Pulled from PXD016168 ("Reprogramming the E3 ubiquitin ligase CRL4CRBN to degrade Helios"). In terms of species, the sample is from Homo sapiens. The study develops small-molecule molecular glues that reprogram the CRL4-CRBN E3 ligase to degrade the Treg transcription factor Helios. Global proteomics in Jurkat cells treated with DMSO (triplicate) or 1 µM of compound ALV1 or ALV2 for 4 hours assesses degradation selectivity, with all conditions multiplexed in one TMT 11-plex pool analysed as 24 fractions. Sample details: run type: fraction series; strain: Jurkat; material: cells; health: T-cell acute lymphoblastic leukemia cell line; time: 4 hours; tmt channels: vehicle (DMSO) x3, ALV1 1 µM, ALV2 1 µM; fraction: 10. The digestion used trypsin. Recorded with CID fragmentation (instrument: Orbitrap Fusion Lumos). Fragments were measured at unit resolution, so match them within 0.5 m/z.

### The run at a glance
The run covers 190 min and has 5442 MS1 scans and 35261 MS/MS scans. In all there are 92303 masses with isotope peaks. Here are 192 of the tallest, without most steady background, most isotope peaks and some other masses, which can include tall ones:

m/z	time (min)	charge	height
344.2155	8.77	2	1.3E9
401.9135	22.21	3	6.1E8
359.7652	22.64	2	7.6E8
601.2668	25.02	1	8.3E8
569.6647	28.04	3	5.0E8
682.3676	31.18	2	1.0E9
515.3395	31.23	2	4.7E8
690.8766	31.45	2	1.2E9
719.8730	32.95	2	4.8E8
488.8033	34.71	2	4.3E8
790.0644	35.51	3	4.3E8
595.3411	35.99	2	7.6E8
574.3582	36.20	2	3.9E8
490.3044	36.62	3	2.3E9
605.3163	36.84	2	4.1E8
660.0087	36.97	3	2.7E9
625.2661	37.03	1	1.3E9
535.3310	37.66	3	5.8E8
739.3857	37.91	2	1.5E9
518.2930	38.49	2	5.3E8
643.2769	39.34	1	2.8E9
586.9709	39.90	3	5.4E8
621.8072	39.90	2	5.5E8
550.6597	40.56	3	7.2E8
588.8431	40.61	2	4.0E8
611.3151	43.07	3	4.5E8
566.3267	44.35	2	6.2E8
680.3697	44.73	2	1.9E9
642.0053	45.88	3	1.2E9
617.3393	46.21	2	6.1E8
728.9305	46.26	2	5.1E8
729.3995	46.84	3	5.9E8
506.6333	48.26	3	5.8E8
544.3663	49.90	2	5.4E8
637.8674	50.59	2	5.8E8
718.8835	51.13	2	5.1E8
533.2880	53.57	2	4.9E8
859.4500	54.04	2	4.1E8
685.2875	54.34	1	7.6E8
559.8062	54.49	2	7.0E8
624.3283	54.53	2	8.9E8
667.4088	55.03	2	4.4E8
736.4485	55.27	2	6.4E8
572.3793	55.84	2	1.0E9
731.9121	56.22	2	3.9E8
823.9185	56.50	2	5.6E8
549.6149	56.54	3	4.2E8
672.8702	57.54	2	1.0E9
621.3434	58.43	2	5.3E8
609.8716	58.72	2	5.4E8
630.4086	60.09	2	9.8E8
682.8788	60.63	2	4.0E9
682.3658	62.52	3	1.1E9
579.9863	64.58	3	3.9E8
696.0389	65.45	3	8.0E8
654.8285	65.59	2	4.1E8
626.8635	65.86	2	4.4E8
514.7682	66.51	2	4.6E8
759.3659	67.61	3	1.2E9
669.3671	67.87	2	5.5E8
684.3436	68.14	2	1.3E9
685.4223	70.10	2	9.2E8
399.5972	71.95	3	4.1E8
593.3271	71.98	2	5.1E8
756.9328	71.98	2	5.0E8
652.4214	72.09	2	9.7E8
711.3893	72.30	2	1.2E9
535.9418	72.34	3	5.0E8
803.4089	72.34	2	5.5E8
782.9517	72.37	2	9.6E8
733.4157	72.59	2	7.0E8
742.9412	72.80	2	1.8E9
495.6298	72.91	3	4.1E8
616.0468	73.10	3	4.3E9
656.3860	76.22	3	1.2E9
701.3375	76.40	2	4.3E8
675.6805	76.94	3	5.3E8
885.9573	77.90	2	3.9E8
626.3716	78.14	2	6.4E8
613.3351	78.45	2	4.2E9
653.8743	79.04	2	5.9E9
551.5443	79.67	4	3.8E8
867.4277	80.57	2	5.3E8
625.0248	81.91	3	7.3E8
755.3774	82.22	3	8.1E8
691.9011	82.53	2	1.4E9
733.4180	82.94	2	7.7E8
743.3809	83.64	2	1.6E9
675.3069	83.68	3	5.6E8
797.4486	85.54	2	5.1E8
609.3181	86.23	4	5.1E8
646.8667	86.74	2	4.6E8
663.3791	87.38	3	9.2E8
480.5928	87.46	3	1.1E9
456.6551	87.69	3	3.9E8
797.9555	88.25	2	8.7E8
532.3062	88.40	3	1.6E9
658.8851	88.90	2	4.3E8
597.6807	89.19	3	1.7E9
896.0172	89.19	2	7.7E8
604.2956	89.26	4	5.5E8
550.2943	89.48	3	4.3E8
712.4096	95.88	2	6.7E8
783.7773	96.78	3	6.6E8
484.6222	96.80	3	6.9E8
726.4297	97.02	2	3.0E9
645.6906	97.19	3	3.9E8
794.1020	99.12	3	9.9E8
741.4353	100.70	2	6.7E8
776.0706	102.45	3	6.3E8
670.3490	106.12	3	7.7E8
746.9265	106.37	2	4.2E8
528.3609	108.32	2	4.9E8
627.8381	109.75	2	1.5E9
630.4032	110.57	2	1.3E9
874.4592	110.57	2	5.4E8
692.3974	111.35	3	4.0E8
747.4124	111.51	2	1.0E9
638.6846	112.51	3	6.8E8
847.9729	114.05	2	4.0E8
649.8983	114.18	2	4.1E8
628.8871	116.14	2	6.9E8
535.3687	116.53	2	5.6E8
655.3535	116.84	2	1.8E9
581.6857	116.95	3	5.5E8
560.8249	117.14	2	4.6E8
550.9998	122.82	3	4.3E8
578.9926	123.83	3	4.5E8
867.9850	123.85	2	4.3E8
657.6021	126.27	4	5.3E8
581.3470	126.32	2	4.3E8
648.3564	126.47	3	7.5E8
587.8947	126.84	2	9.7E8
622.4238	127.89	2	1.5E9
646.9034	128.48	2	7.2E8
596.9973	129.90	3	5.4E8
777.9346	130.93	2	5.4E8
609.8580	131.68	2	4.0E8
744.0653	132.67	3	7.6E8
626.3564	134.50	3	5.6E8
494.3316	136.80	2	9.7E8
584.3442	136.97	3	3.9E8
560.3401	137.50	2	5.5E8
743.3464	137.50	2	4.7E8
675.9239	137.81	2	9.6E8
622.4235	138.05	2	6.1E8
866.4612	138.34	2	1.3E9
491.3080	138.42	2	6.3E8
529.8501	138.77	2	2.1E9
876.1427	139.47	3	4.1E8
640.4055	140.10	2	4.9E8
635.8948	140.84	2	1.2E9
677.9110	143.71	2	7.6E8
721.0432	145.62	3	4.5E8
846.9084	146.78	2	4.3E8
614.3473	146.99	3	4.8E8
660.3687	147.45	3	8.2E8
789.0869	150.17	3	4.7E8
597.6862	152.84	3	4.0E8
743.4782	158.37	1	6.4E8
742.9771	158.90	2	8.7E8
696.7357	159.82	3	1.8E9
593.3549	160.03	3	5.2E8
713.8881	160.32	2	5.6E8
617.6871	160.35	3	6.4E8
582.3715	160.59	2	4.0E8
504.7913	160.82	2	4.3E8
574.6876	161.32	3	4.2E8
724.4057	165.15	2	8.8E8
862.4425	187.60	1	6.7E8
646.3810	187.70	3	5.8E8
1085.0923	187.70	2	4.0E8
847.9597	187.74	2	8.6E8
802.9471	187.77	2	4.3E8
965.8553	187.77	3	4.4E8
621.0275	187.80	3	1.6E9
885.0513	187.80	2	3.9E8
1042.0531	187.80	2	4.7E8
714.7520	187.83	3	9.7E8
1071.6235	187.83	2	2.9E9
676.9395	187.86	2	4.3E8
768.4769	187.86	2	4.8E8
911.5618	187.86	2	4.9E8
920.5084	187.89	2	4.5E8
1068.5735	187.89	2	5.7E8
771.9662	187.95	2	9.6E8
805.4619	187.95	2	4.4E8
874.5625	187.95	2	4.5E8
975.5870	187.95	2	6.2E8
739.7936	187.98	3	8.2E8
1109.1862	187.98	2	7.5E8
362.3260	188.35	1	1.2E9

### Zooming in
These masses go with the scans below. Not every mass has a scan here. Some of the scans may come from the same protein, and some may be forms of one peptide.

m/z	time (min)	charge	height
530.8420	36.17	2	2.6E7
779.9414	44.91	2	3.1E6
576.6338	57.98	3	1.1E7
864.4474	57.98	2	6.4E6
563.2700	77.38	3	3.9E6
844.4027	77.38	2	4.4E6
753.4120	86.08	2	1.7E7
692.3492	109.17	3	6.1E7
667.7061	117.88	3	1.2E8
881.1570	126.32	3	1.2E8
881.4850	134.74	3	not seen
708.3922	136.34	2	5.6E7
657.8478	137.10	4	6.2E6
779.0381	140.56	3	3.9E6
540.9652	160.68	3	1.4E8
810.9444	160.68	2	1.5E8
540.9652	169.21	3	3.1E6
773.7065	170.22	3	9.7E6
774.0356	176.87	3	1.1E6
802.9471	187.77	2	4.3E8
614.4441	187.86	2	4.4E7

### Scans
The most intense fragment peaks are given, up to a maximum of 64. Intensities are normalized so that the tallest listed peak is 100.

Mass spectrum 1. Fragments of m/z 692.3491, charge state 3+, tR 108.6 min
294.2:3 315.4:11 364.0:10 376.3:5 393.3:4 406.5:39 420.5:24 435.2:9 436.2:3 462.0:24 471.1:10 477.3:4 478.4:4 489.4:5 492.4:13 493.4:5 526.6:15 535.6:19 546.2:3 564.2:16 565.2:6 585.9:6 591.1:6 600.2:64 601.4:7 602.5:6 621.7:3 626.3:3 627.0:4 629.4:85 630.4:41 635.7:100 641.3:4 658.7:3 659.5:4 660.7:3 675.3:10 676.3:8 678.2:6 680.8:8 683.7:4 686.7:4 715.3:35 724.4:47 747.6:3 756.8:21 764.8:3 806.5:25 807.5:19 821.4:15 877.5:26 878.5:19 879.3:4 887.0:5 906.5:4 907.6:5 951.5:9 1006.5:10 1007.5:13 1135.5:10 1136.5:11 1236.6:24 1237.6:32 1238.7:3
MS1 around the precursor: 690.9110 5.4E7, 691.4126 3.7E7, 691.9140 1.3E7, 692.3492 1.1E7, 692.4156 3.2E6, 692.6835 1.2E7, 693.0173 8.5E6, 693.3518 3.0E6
Assigned peaks:
mz,ion
315.4,b3 2+
364.0,b4 2+
393.3,b1
420.5,b5 2+
435.2,y3
436.2,y3 isotope
471.1,b6 2+
492.4,b2
493.4,b2 isotope
526.6,b7-H2O 2+
535.6,b7 2+
546.2,y4-H2O
564.2,y4
565.2,y4 isotope
600.2,b8 2+
629.4,b3
630.4,b3 isotope
635.7,b9 2+
675.3,y11 2+ or y5-H2O
756.8,b11 2+
806.5,y6
821.4,b12 2+
877.5,y7
1006.5,y8
1135.5,y9
1236.6,y10
Proposed sequence: [TMT6plex]-YVHPLTEEAIEEMER 0.99
From: Ferrochelatase, mitochondrial (FECH, P22830)

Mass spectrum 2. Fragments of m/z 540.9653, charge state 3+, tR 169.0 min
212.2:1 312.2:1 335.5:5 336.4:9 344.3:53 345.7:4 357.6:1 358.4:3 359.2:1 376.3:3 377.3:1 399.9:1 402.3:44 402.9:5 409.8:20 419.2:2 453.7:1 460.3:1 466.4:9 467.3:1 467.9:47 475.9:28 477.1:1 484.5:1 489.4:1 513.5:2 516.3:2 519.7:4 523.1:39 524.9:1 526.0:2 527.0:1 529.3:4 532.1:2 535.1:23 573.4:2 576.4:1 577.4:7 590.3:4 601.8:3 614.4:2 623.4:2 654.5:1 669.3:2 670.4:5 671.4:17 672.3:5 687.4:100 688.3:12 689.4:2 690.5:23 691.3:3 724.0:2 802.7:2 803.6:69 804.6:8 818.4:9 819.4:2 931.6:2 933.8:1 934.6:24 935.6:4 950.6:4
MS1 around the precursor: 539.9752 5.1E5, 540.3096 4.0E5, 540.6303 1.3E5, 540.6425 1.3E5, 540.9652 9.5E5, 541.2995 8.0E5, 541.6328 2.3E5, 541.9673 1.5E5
Assigned peaks:
mz,ion
344.3,y6 2+
402.3,b5 2+ or y3-NH3
409.8,y7 2+
466.4,y8 2+
467.9,b6 2+
523.1,y9 2+
535.1,precursor-H2O 3+
577.4,b3
590.3,y5
601.8,b9 2+
670.4,y6-NH3
687.4,y6
688.3,y6 isotope
690.5,b4
691.3,b4 isotope
803.6,b5
804.6,b5 isotope
818.4,y7
819.4,y7 isotope
934.6,b6
935.6,b6 isotope
Proposed sequence: [TMT6plex]-FTVLLMPNGPM[Oxidation]R 0.99
From: Proliferation-associated protein 2G4 (PA2G4, Q9UQ80)

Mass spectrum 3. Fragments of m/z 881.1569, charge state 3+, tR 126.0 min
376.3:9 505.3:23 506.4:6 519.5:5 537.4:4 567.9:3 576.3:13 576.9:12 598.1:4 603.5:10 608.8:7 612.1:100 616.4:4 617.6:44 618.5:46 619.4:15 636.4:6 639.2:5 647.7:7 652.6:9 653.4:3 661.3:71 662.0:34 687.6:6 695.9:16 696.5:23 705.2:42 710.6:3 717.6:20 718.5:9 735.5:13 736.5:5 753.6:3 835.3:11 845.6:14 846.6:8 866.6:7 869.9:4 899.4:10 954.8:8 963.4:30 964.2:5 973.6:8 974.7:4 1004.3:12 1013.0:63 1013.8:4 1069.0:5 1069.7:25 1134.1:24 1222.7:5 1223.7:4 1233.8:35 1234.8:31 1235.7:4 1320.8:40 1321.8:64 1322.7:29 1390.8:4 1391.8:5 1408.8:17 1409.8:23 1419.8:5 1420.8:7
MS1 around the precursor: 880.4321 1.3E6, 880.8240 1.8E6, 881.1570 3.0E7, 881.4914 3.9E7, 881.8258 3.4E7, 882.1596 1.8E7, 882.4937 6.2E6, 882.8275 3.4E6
Assigned peaks:
mz,ion
376.3,y1
505.3,y2
506.4,y2 isotope
537.4,b3
576.3,b9 2+
612.1,b10 2+
617.6,y8 2+
618.5,y3
619.4,y3 isotope
636.4,b4
652.6,b11-H2O 2+
661.3,b11 2+
695.9,b12-H2O 2+
705.2,b12 2+
710.6,y10 2+
717.6,y4
718.5,y4 isotope
735.5,b5
736.5,b5 isotope
753.6,b13 2+
835.3,b14 2+
845.6,y5
846.6,y5 isotope
866.6,b6
899.4,b15 2+
963.4,b16 2+
973.6,y6
974.7,y6 isotope
1013.0,b17 2+
1069.0,b18 2+
1134.1,b19 2+
1222.7,b10
1223.7,b10 isotope
1233.8,y8
1234.8,y8 isotope
1320.8,y9
1321.8,b11
1322.7,b11 isotope
1390.8,b12-H2O
1391.8,b12-NH3
1408.8,b12
1419.8,y10
Proposed sequence: [TMT6plex]-LGHVVMGNNAVSPYQQVIEK[TMT6plex] 0.99
From: Eukaryotic translation initiation factor 3 subunit E (EIF3E, P60228)

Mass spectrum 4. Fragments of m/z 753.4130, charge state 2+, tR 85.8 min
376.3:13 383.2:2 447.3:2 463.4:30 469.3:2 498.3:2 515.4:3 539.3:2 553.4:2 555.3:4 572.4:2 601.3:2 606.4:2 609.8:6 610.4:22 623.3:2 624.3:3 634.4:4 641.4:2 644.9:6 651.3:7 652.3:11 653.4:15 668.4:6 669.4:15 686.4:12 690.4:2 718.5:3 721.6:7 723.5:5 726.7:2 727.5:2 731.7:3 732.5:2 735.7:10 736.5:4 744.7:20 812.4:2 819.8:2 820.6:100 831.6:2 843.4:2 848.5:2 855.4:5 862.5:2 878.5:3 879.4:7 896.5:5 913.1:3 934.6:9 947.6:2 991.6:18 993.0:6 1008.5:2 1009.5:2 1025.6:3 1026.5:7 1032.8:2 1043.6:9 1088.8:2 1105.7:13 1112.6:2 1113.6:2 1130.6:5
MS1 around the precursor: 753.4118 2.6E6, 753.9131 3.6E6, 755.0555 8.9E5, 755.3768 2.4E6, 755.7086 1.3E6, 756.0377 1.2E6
Assigned peaks:
mz,ion
376.3,y1
463.4,y2
515.4,b5
555.3,b6-NH3
572.4,b6
610.4,y3
653.4,y10 2+
668.4,b7-H2O
669.4,b7-NH3
686.4,b7
723.5,y4
744.7,precursor-H2O 2+
820.6,y5
878.5,b9-H2O
879.4,b9-NH3
896.5,b9
934.6,y6
991.6,y7
1025.6,b10-H2O
1026.5,b10-NH3
1043.6,b10
1105.7,y8
1113.6,b11-NH3
1130.6,b11
Proposed sequence: AESLNGNPLFSK[TMT6plex] 0.99
From: Ferrochelatase, mitochondrial (FECH, P22830)

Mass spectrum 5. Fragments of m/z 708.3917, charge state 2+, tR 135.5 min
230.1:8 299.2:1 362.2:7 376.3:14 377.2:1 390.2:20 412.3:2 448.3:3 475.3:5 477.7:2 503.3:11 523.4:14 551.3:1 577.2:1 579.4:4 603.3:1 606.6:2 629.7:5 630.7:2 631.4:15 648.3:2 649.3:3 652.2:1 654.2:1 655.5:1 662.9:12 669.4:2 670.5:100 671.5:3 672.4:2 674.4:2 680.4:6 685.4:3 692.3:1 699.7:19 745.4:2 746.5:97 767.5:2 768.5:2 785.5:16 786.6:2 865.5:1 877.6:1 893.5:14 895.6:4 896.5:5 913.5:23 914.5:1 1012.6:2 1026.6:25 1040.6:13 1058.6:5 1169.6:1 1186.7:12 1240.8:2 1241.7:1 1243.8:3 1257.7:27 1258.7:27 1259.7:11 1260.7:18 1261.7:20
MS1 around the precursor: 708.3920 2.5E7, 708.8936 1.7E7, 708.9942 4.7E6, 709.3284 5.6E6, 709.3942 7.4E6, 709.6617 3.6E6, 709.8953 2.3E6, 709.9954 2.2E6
Assigned peaks:
mz,ion
362.2,a1
376.3,y1
377.2,y1 isotope
390.2,b1
448.3,y5-H2O 2+
475.3,a2
503.3,b2
523.4,y2
631.4,b3
670.5,y3
671.5,y3 isotope
699.7,precursor-H2O 2+
746.5,b4
768.5,y4-NH3
785.5,y4
786.6,y4 isotope
893.5,b5
895.6,y5-H2O
896.5,y5-NH3
913.5,y5
914.5,y5 isotope
1012.6,a6
1026.6,y6
1040.6,b6
Proposed sequence: [TMT6plex]-C[Carbamidomethyl]IQDFFK[TMT6plex] 0.99
From: Translation initiation factor eIF2 assembly protein (CDC123, O75794)

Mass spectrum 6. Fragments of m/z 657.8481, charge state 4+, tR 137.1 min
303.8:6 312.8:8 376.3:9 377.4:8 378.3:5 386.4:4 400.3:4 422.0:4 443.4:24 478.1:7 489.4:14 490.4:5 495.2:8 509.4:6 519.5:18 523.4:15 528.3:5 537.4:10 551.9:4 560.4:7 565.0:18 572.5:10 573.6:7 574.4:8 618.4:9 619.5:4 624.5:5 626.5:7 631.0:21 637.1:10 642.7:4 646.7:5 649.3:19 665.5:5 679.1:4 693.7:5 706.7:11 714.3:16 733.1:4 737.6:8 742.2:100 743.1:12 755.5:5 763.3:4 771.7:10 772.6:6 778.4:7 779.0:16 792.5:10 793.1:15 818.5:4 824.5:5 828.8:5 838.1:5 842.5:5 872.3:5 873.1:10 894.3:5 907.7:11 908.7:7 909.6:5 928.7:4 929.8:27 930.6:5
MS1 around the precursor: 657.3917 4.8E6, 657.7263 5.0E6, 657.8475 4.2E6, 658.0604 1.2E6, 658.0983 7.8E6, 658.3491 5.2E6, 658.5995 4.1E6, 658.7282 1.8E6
Assigned peaks:
mz,ion
312.8,b4 2+
376.3,y1
400.3,b2
443.4,b6 2+
489.4,y2
490.4,y2 isotope
495.2,y11 3+
509.4,a3
523.4,b7 2+
537.4,b3
572.5,y8 2+
618.4,y3
619.5,y3 isotope
624.5,b4
637.1,y9 2+
679.1,b10 2+
714.3,b17 3+
742.2,y11 2+
755.5,y4
792.5,y12 2+
824.5,y5-H2O
842.5,y5
929.8,y14 2+
Proposed sequence: [TMT6plex]-VAHSFNC[Carbamidomethyl]TPIEGMLSHQ[Deamidated]LK[TMT6plex] 0.98
From: Proliferation-associated protein 2G4 (PA2G4, Q9UQ80)

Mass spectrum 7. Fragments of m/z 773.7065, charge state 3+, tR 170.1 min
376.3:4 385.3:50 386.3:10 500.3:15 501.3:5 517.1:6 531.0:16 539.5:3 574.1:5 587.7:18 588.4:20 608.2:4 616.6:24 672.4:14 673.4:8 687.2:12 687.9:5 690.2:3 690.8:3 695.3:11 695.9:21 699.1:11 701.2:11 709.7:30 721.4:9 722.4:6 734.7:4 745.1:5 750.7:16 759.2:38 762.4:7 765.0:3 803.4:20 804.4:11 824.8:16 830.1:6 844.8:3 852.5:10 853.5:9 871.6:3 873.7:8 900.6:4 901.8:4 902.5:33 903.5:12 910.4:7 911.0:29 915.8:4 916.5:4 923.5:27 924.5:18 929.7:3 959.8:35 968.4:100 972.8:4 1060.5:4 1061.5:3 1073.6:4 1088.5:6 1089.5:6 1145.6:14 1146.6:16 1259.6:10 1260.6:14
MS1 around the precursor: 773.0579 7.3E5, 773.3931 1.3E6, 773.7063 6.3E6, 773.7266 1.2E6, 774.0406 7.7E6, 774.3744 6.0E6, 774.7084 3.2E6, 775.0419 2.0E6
Assigned peaks:
mz,ion
385.3,y3
386.3,y3 isotope
500.3,y4
501.3,y4 isotope
531.0,b7 2+
608.2,b3
616.6,b9 2+
672.4,y6
673.4,y6 isotope
699.1,y12 2+
709.7,b10 2+
721.4,b4
759.2,b11 2+
803.4,y7
804.4,y7 isotope
824.8,b12 2+
852.5,b5
902.5,y8
903.5,y8 isotope
910.4,b14 2+
923.5,b6
924.5,b6 isotope
968.4,b15 2+
1060.5,b7
1061.5,b7 isotope
1088.5,y9
1145.6,y10
1146.6,a8
1259.6,y11
Proposed sequence: [TMT6plex]-AC[Carbamidomethyl]FLMAHNGWVMGDDPLR 0.99
From: Glycogen debranching enzyme (AGL, P35573)

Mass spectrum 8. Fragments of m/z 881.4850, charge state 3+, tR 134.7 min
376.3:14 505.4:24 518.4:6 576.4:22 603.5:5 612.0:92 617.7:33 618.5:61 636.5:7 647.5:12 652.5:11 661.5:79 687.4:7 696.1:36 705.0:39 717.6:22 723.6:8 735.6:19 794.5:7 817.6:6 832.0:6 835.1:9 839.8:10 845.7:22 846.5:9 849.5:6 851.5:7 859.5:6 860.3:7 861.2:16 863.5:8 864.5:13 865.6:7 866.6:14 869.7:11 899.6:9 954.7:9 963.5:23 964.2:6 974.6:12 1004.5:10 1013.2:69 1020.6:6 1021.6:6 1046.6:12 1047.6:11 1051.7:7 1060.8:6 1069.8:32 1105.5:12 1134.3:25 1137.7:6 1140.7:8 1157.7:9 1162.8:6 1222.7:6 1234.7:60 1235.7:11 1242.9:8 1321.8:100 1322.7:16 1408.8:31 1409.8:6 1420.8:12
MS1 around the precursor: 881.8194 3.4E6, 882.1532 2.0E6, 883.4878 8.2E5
Relative to scan 3, the neutral mass is about 0.98 Da heavier. Recurring here: that scan's b16 2+, b17 2+, b19 2+, y1, y2, y3, y4 and y5.
Assigned peaks:
mz,ion
376.3,y1
505.4,y2
576.4,b9 2+
612.0,b10 2+
618.5,y3
636.5,b4
661.5,b11 2+
696.1,b12-H2O 2+
705.0,b12 2+
717.6,y4
735.6,b5
794.5,y12-H2O 2+
835.1,b14 2+
845.7,y5
846.5,y5 isotope
851.5,y13-H2O 2+
866.6,b6
899.6,b15 2+
954.7,y15 2+ or b16-H2O 2+
963.5,b16 2+
974.6,y6
1013.2,b17 2+
1020.6,b8-NH3
1060.8,b18-H2O 2+
1069.8,b18 2+
1134.3,b19 2+
1137.7,y7
1222.7,b10
1234.7,y8
1235.7,y8 isotope
1321.8,y9 or b11
1408.8,b12
1409.8,b12 isotope
1420.8,y10
Proposed sequence: [TMT6plex]-LGHVVMGNNAVSPYQ[Deamidated]QVIEK[TMT6plex] 0.85 / [TMT6plex]-LGHVVMGNNAVSPYQQ[Deamidated]VIEK[TMT6plex] 0.10
Positional isomers that this scan does not fully resolve.
From: Eukaryotic translation initiation factor 3 subunit E (EIF3E, P60228)

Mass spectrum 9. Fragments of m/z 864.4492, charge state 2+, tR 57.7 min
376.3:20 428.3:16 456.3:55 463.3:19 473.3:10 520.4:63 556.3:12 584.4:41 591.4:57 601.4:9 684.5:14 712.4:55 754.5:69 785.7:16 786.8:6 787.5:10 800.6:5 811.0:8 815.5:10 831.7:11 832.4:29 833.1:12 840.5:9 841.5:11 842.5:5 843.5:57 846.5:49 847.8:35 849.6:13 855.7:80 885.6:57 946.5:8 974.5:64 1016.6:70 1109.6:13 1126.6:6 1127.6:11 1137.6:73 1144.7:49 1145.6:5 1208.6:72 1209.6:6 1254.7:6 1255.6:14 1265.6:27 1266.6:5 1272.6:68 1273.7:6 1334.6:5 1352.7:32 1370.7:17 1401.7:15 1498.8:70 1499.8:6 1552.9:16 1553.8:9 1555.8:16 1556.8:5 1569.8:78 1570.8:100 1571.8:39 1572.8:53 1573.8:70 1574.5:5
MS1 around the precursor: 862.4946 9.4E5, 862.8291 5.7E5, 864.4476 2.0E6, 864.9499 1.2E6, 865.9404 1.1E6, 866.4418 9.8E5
Assigned peaks:
mz,ion
376.3,y1
428.3,a2
456.3,b2
463.3,y2
520.4,y3
556.3,a3
584.4,b3
591.4,y4
684.5,a4
712.4,b4
754.5,y5
843.5,b5
855.7,precursor-H2O 2+
885.6,y6
974.5,b6
1016.6,y7
1109.6,a7
1126.6,y8-H2O
1127.6,y8-NH3
1137.6,b7
1144.7,y8
1145.6,y8 isotope
1208.6,b8
1209.6,b8 isotope
1254.7,y9-H2O
1255.6,y9-NH3
1265.6,b9
1266.6,b9 isotope
1272.6,y9
1273.7,y9 isotope
1334.6,b10-H2O
1352.7,b10
1401.7,y10
Proposed sequence: [TMT6plex]-PEQQMMYAGSK[TMT6plex] 0.99
From: Glia maturation factor gamma (GMFG, O60234) (or a close relative)

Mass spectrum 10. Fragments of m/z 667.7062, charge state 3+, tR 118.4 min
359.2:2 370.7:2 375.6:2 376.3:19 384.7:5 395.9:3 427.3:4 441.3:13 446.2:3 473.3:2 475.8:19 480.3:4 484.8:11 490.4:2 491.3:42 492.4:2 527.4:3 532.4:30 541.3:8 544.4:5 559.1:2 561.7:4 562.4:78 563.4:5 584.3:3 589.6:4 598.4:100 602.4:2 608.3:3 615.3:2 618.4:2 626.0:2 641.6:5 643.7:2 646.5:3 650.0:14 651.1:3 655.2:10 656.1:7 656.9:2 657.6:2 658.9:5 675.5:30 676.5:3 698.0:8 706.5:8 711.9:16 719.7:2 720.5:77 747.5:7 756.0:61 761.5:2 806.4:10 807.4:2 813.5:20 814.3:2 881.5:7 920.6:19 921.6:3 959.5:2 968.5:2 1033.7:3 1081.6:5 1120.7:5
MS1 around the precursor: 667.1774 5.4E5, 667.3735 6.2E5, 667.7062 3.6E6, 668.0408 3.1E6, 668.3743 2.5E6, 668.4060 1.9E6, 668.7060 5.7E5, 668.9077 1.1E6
Assigned peaks:
mz,ion
376.3,y1
384.7,b4 2+
441.3,b5 2+
473.3,y2-H2O
475.8,b6-H2O 2+
480.3,b2
484.8,b6 2+
491.3,y2
492.4,y2 isotope
532.4,b7-H2O 2+
541.3,b7 2+
544.4,y3-H2O
562.4,y3
563.4,y3 isotope
598.4,b8 2+
655.2,b9-H2O 2+ or b9-NH3 2+
675.5,y4
676.5,y4 isotope
711.9,b10-NH3 2+ or b10-H2O 2+
720.5,b10 2+
756.0,b11 2+
761.5,y11 2+
806.4,y5
807.4,y5 isotope
813.5,b12 2+
881.5,b5
920.6,y6
921.6,y6 isotope
968.5,b6
1033.7,y7
1081.6,b7
1120.7,y8
Proposed sequence: [TMT6plex]-IHQC[Carbamidomethyl]ISINMLADK[TMT6plex] 0.99
From: Eukaryotic translation initiation factor 3 subunit E (EIF3E, P60228)

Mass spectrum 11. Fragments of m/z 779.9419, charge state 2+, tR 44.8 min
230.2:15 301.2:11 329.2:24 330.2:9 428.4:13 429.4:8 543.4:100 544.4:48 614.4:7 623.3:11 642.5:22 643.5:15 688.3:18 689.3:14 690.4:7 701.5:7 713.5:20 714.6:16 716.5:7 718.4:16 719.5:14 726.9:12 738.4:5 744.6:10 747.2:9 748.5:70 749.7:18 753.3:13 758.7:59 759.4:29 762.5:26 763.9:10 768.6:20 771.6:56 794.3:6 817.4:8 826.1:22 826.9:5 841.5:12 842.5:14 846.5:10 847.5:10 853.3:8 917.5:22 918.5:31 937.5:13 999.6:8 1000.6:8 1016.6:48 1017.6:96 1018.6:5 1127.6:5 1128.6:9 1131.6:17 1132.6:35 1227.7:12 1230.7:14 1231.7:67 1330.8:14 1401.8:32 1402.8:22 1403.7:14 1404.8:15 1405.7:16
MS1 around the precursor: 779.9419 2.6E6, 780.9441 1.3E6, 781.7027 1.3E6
Assigned peaks:
mz,ion
301.2,a1
329.2,b1
428.4,b2
543.4,b3
544.4,b3 isotope
614.4,a4
642.5,b4
701.5,y7-NH3
713.5,b5
718.4,y7
841.5,b6
846.5,y8
917.5,y9
1016.6,y10
1127.6,b9
1131.6,y11
1230.7,y12
Proposed sequence: [TMT6plex]-VVDVAQGTQVTGR 0.99
From: Proliferation-associated protein 2G4 (PA2G4, Q9UQ80)

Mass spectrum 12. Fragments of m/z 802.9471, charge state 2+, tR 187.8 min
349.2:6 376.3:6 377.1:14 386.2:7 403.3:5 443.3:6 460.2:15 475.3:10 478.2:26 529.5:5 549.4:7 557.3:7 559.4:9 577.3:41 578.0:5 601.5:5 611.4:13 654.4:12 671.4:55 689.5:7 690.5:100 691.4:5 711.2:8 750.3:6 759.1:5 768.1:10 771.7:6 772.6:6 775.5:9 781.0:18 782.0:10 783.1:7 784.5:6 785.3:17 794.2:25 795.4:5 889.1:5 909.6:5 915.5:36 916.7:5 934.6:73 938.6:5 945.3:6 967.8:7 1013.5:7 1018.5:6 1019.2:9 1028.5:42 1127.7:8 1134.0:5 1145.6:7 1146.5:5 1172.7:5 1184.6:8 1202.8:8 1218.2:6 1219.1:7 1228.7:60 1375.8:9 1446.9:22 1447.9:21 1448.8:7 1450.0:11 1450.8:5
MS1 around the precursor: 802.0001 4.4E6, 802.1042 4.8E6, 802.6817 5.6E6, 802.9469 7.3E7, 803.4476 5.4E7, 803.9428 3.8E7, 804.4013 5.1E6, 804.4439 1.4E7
Against scan 2, this peptide measures about 15.99 Da lighter. Recurring here: scan 2's b3, b4 and b6. Shifted by that mass: that scan's y6 to 671.4.
Assigned peaks:
mz,ion
349.2,a1
377.1,b1
386.2,y3-NH3
403.3,y3
460.2,y4
478.2,b2
549.4,a3
557.3,y5-NH3
559.4,b3-H2O
577.3,b3
654.4,y6-NH3
671.4,y6
690.5,b4
691.4,b4 isotope
775.5,a5
785.3,y7-NH3
794.2,precursor-H2O 2+
915.5,y8
934.6,b6
1028.5,y9
1127.7,y10 or b8-H2O
1145.6,b8
1146.5,b8 isotope
1202.8,b9
1228.7,y11
Proposed sequence: [TMT6plex]-FTVLLMPNGPMR 0.99
From: Proliferation-associated protein 2G4 (PA2G4, Q9UQ80)

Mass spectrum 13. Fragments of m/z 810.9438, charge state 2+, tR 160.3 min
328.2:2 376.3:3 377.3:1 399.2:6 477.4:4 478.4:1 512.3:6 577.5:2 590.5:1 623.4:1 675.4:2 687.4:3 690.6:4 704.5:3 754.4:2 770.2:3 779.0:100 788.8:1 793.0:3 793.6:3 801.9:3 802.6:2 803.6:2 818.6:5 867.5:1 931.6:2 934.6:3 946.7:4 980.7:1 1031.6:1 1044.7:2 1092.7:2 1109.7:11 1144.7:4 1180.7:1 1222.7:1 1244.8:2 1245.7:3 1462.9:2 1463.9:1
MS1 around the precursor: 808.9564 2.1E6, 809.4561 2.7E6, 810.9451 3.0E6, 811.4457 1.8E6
The same neutral mass as scan 2, at another charge, but 9 min earlier. Shared peaks include scan 2's b3, b4, b6, y6 and y7.
Assigned peaks:
mz,ion
577.5,b3
687.4,y6
690.6,b4
818.6,y7
934.6,b6
1044.7,y9
Proposed sequence: [TMT6plex]-FTVLLMPNGPM[Oxidation]R 0.90
From: Proliferation-associated protein 2G4 (PA2G4, Q9UQ80)

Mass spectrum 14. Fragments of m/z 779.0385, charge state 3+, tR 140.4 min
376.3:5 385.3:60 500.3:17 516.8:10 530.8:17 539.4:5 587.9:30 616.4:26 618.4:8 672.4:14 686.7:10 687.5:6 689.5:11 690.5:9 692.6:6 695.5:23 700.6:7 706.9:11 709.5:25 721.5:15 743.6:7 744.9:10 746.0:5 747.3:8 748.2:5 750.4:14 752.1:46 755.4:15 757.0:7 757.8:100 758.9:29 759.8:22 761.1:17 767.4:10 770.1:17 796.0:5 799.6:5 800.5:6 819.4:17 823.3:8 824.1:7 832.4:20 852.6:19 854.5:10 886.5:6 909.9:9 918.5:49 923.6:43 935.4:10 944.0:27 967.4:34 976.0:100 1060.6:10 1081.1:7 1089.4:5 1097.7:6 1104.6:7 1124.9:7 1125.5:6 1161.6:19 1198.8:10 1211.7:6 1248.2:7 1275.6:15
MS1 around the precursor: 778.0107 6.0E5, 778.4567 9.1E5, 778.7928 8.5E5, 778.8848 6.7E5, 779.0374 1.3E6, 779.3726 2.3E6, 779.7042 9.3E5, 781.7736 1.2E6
Compared with scan 7, this peptide measures about 16.00 Da heavier. Recurring here: scan 7's b6, b7, b7 2+, b9 2+, b10 2+, y3, y4 and y6. Shifted by that mass, divided by the ion's charge: that scan's b12 2+ to 832.4, b15 2+ to 976.0, y7 to 819.4, y8 to 918.5, y9 to 1104.6.
Assigned peaks:
mz,ion
385.3,y3
500.3,y4
530.8,b7 2+
587.9,b8 2+
616.4,b9 2+
672.4,y6
706.9,y12 2+
709.5,b10 2+
721.5,b4
819.4,y7
832.4,b12 2+
852.6,b5
918.5,y8
923.6,b6
967.4,b15-H2O 2+ or b15-NH3 2+
976.0,b15 2+
1060.6,b7
1081.1,b17 2+
1104.6,y9
1161.6,y10
1275.6,y11
Proposed sequence: [TMT6plex]-AC[Carbamidomethyl]FLMAHNGWVM[Oxidation]GDDPLR 0.99
From: Glycogen debranching enzyme (AGL, P35573)

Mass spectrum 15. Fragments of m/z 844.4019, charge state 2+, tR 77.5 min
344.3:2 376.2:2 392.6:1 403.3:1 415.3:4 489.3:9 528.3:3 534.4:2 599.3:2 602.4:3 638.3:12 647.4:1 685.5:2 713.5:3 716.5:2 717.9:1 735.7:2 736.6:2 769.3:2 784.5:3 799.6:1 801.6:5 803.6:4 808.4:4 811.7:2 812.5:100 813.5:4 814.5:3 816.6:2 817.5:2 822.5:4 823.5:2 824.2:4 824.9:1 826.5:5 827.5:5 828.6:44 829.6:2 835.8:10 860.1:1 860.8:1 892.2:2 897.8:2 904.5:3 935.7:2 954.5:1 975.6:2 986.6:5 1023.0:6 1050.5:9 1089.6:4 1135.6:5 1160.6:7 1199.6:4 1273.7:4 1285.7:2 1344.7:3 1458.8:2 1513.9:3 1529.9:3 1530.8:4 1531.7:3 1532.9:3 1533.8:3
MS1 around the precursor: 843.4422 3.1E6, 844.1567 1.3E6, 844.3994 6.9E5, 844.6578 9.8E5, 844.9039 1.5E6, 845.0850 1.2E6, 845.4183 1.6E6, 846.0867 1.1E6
Assigned peaks:
mz,ion
376.2,y3
489.3,b3
638.3,y5
822.5,b5
823.5,b5 isotope
835.8,precursor-H2O 2+
1050.5,b7
1199.6,y9
Proposed sequence: [TMT6plex]-SGDWM[Oxidation]IDYVSNR 0.90
From: Glycogen debranching enzyme (AGL, P35573)

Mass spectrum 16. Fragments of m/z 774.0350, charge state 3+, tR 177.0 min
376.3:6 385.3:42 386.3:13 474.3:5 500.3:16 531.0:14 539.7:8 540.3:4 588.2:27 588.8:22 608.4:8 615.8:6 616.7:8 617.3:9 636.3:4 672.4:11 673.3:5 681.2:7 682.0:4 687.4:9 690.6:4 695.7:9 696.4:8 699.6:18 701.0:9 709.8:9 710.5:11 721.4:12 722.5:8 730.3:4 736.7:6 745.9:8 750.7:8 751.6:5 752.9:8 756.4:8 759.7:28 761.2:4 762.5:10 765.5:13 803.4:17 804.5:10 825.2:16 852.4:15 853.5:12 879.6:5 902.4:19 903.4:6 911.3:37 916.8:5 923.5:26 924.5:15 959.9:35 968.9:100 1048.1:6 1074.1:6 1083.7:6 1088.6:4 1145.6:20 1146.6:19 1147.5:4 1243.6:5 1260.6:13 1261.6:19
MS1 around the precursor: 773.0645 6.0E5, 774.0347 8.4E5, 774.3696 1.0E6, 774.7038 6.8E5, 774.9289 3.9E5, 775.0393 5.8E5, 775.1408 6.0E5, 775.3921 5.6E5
Relative to scan 7, the neutral mass is about 0.99 Da heavier. The peaks in common include that scan's y3, y4, y6, y7, y8, y9, y10 and y12 2+.
Assigned peaks:
mz,ion
385.3,y3
386.3,y3 isotope
500.3,y4
531.0,b7 2+
608.4,b3
672.4,y6
673.3,y6 isotope
699.6,y12 2+
701.0,b10-H2O 2+
709.8,b10 2+
721.4,b4
759.7,b11 2+
803.4,y7
804.5,y7 isotope
825.2,b12 2+
852.4,b5
902.4,y8
903.4,y8 isotope
911.3,b14 2+
923.5,b6
924.5,b6 isotope
968.9,b15 2+
1088.6,y9
1145.6,y10
1243.6,y11-NH3
1260.6,y11
Proposed sequence: [TMT6plex]-AC[Carbamidomethyl]FLMAHN[Deamidated]GWVMGDDPLR 0.98
From: Glycogen debranching enzyme (AGL, P35573)

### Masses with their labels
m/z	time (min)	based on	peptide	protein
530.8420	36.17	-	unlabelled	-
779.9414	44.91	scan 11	[TMT6plex]-VVDVAQGTQVTGR	PA2G4
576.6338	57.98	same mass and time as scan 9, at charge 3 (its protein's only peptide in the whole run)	[TMT6plex]-PEQQMMYAGSK[TMT6plex]	GMFG (or a close relative) (rests on one peptide)
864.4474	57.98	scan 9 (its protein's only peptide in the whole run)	[TMT6plex]-PEQQMMYAGSK[TMT6plex]	GMFG (or a close relative) (rests on one peptide)
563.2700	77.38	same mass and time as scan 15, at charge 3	[TMT6plex]-SGDWM[Oxidation]IDYVSNR	AGL
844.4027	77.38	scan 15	[TMT6plex]-SGDWM[Oxidation]IDYVSNR	AGL
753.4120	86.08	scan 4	AESLNGNPLFSK[TMT6plex]	FECH
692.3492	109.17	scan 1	[TMT6plex]-YVHPLTEEAIEEMER	FECH
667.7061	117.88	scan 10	[TMT6plex]-IHQC[Carbamidomethyl]ISINMLADK[TMT6plex]	EIF3E
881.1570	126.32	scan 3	[TMT6plex]-LGHVVMGNNAVSPYQQVIEK[TMT6plex]	EIF3E
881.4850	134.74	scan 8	[TMT6plex]-LGHVVMGNNAVSPYQ[Deamidated]QVIEK[TMT6plex] (site uncertain)	EIF3E
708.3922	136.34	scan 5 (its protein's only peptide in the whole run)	[TMT6plex]-C[Carbamidomethyl]IQDFFK[TMT6plex]	CDC123 (rests on one peptide)
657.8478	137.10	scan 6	[TMT6plex]-VAHSFNC[Carbamidomethyl]TPIEGMLSHQ[Deamidated]LK[TMT6plex]	PA2G4
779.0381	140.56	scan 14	[TMT6plex]-AC[Carbamidomethyl]FLMAHNGWVM[Oxidation]GDDPLR	AGL
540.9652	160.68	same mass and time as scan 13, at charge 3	[TMT6plex]-FTVLLMPNGPM[Oxidation]R	PA2G4
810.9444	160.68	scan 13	[TMT6plex]-FTVLLMPNGPM[Oxidation]R	PA2G4
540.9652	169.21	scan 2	[TMT6plex]-FTVLLMPNGPM[Oxidation]R	PA2G4
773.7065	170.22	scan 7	[TMT6plex]-AC[Carbamidomethyl]FLMAHNGWVMGDDPLR	AGL
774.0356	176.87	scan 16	[TMT6plex]-AC[Carbamidomethyl]FLMAHN[Deamidated]GWVMGDDPLR	AGL
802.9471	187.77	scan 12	[TMT6plex]-FTVLLMPNGPMR	PA2G4
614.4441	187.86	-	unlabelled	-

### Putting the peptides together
- Scans 1 and 4: 2 peptides of Ferrochelatase, mitochondrial (FECH, P22830). These scans cover residues 165-179 and 368-379 of its 423 residues.
- Scans 2, 6, 11, 12 and 13: 3 peptides of Proliferation-associated protein 2G4 (PA2G4, Q9UQ80). These scans cover residues 126-138, 173-191 and 321-332 of its 394 residues.
- Scans 3, 8 and 10: 2 peptides of Eukaryotic translation initiation factor 3 subunit E (EIF3E, P60228). These scans cover residues 347-359 and 388-407 of its 445 residues.
- Scans 7, 14, 15 and 16: 2 peptides of Glycogen debranching enzyme (AGL, P35573). These scans cover residues 452-469 and 962-973 of its 1532 residues.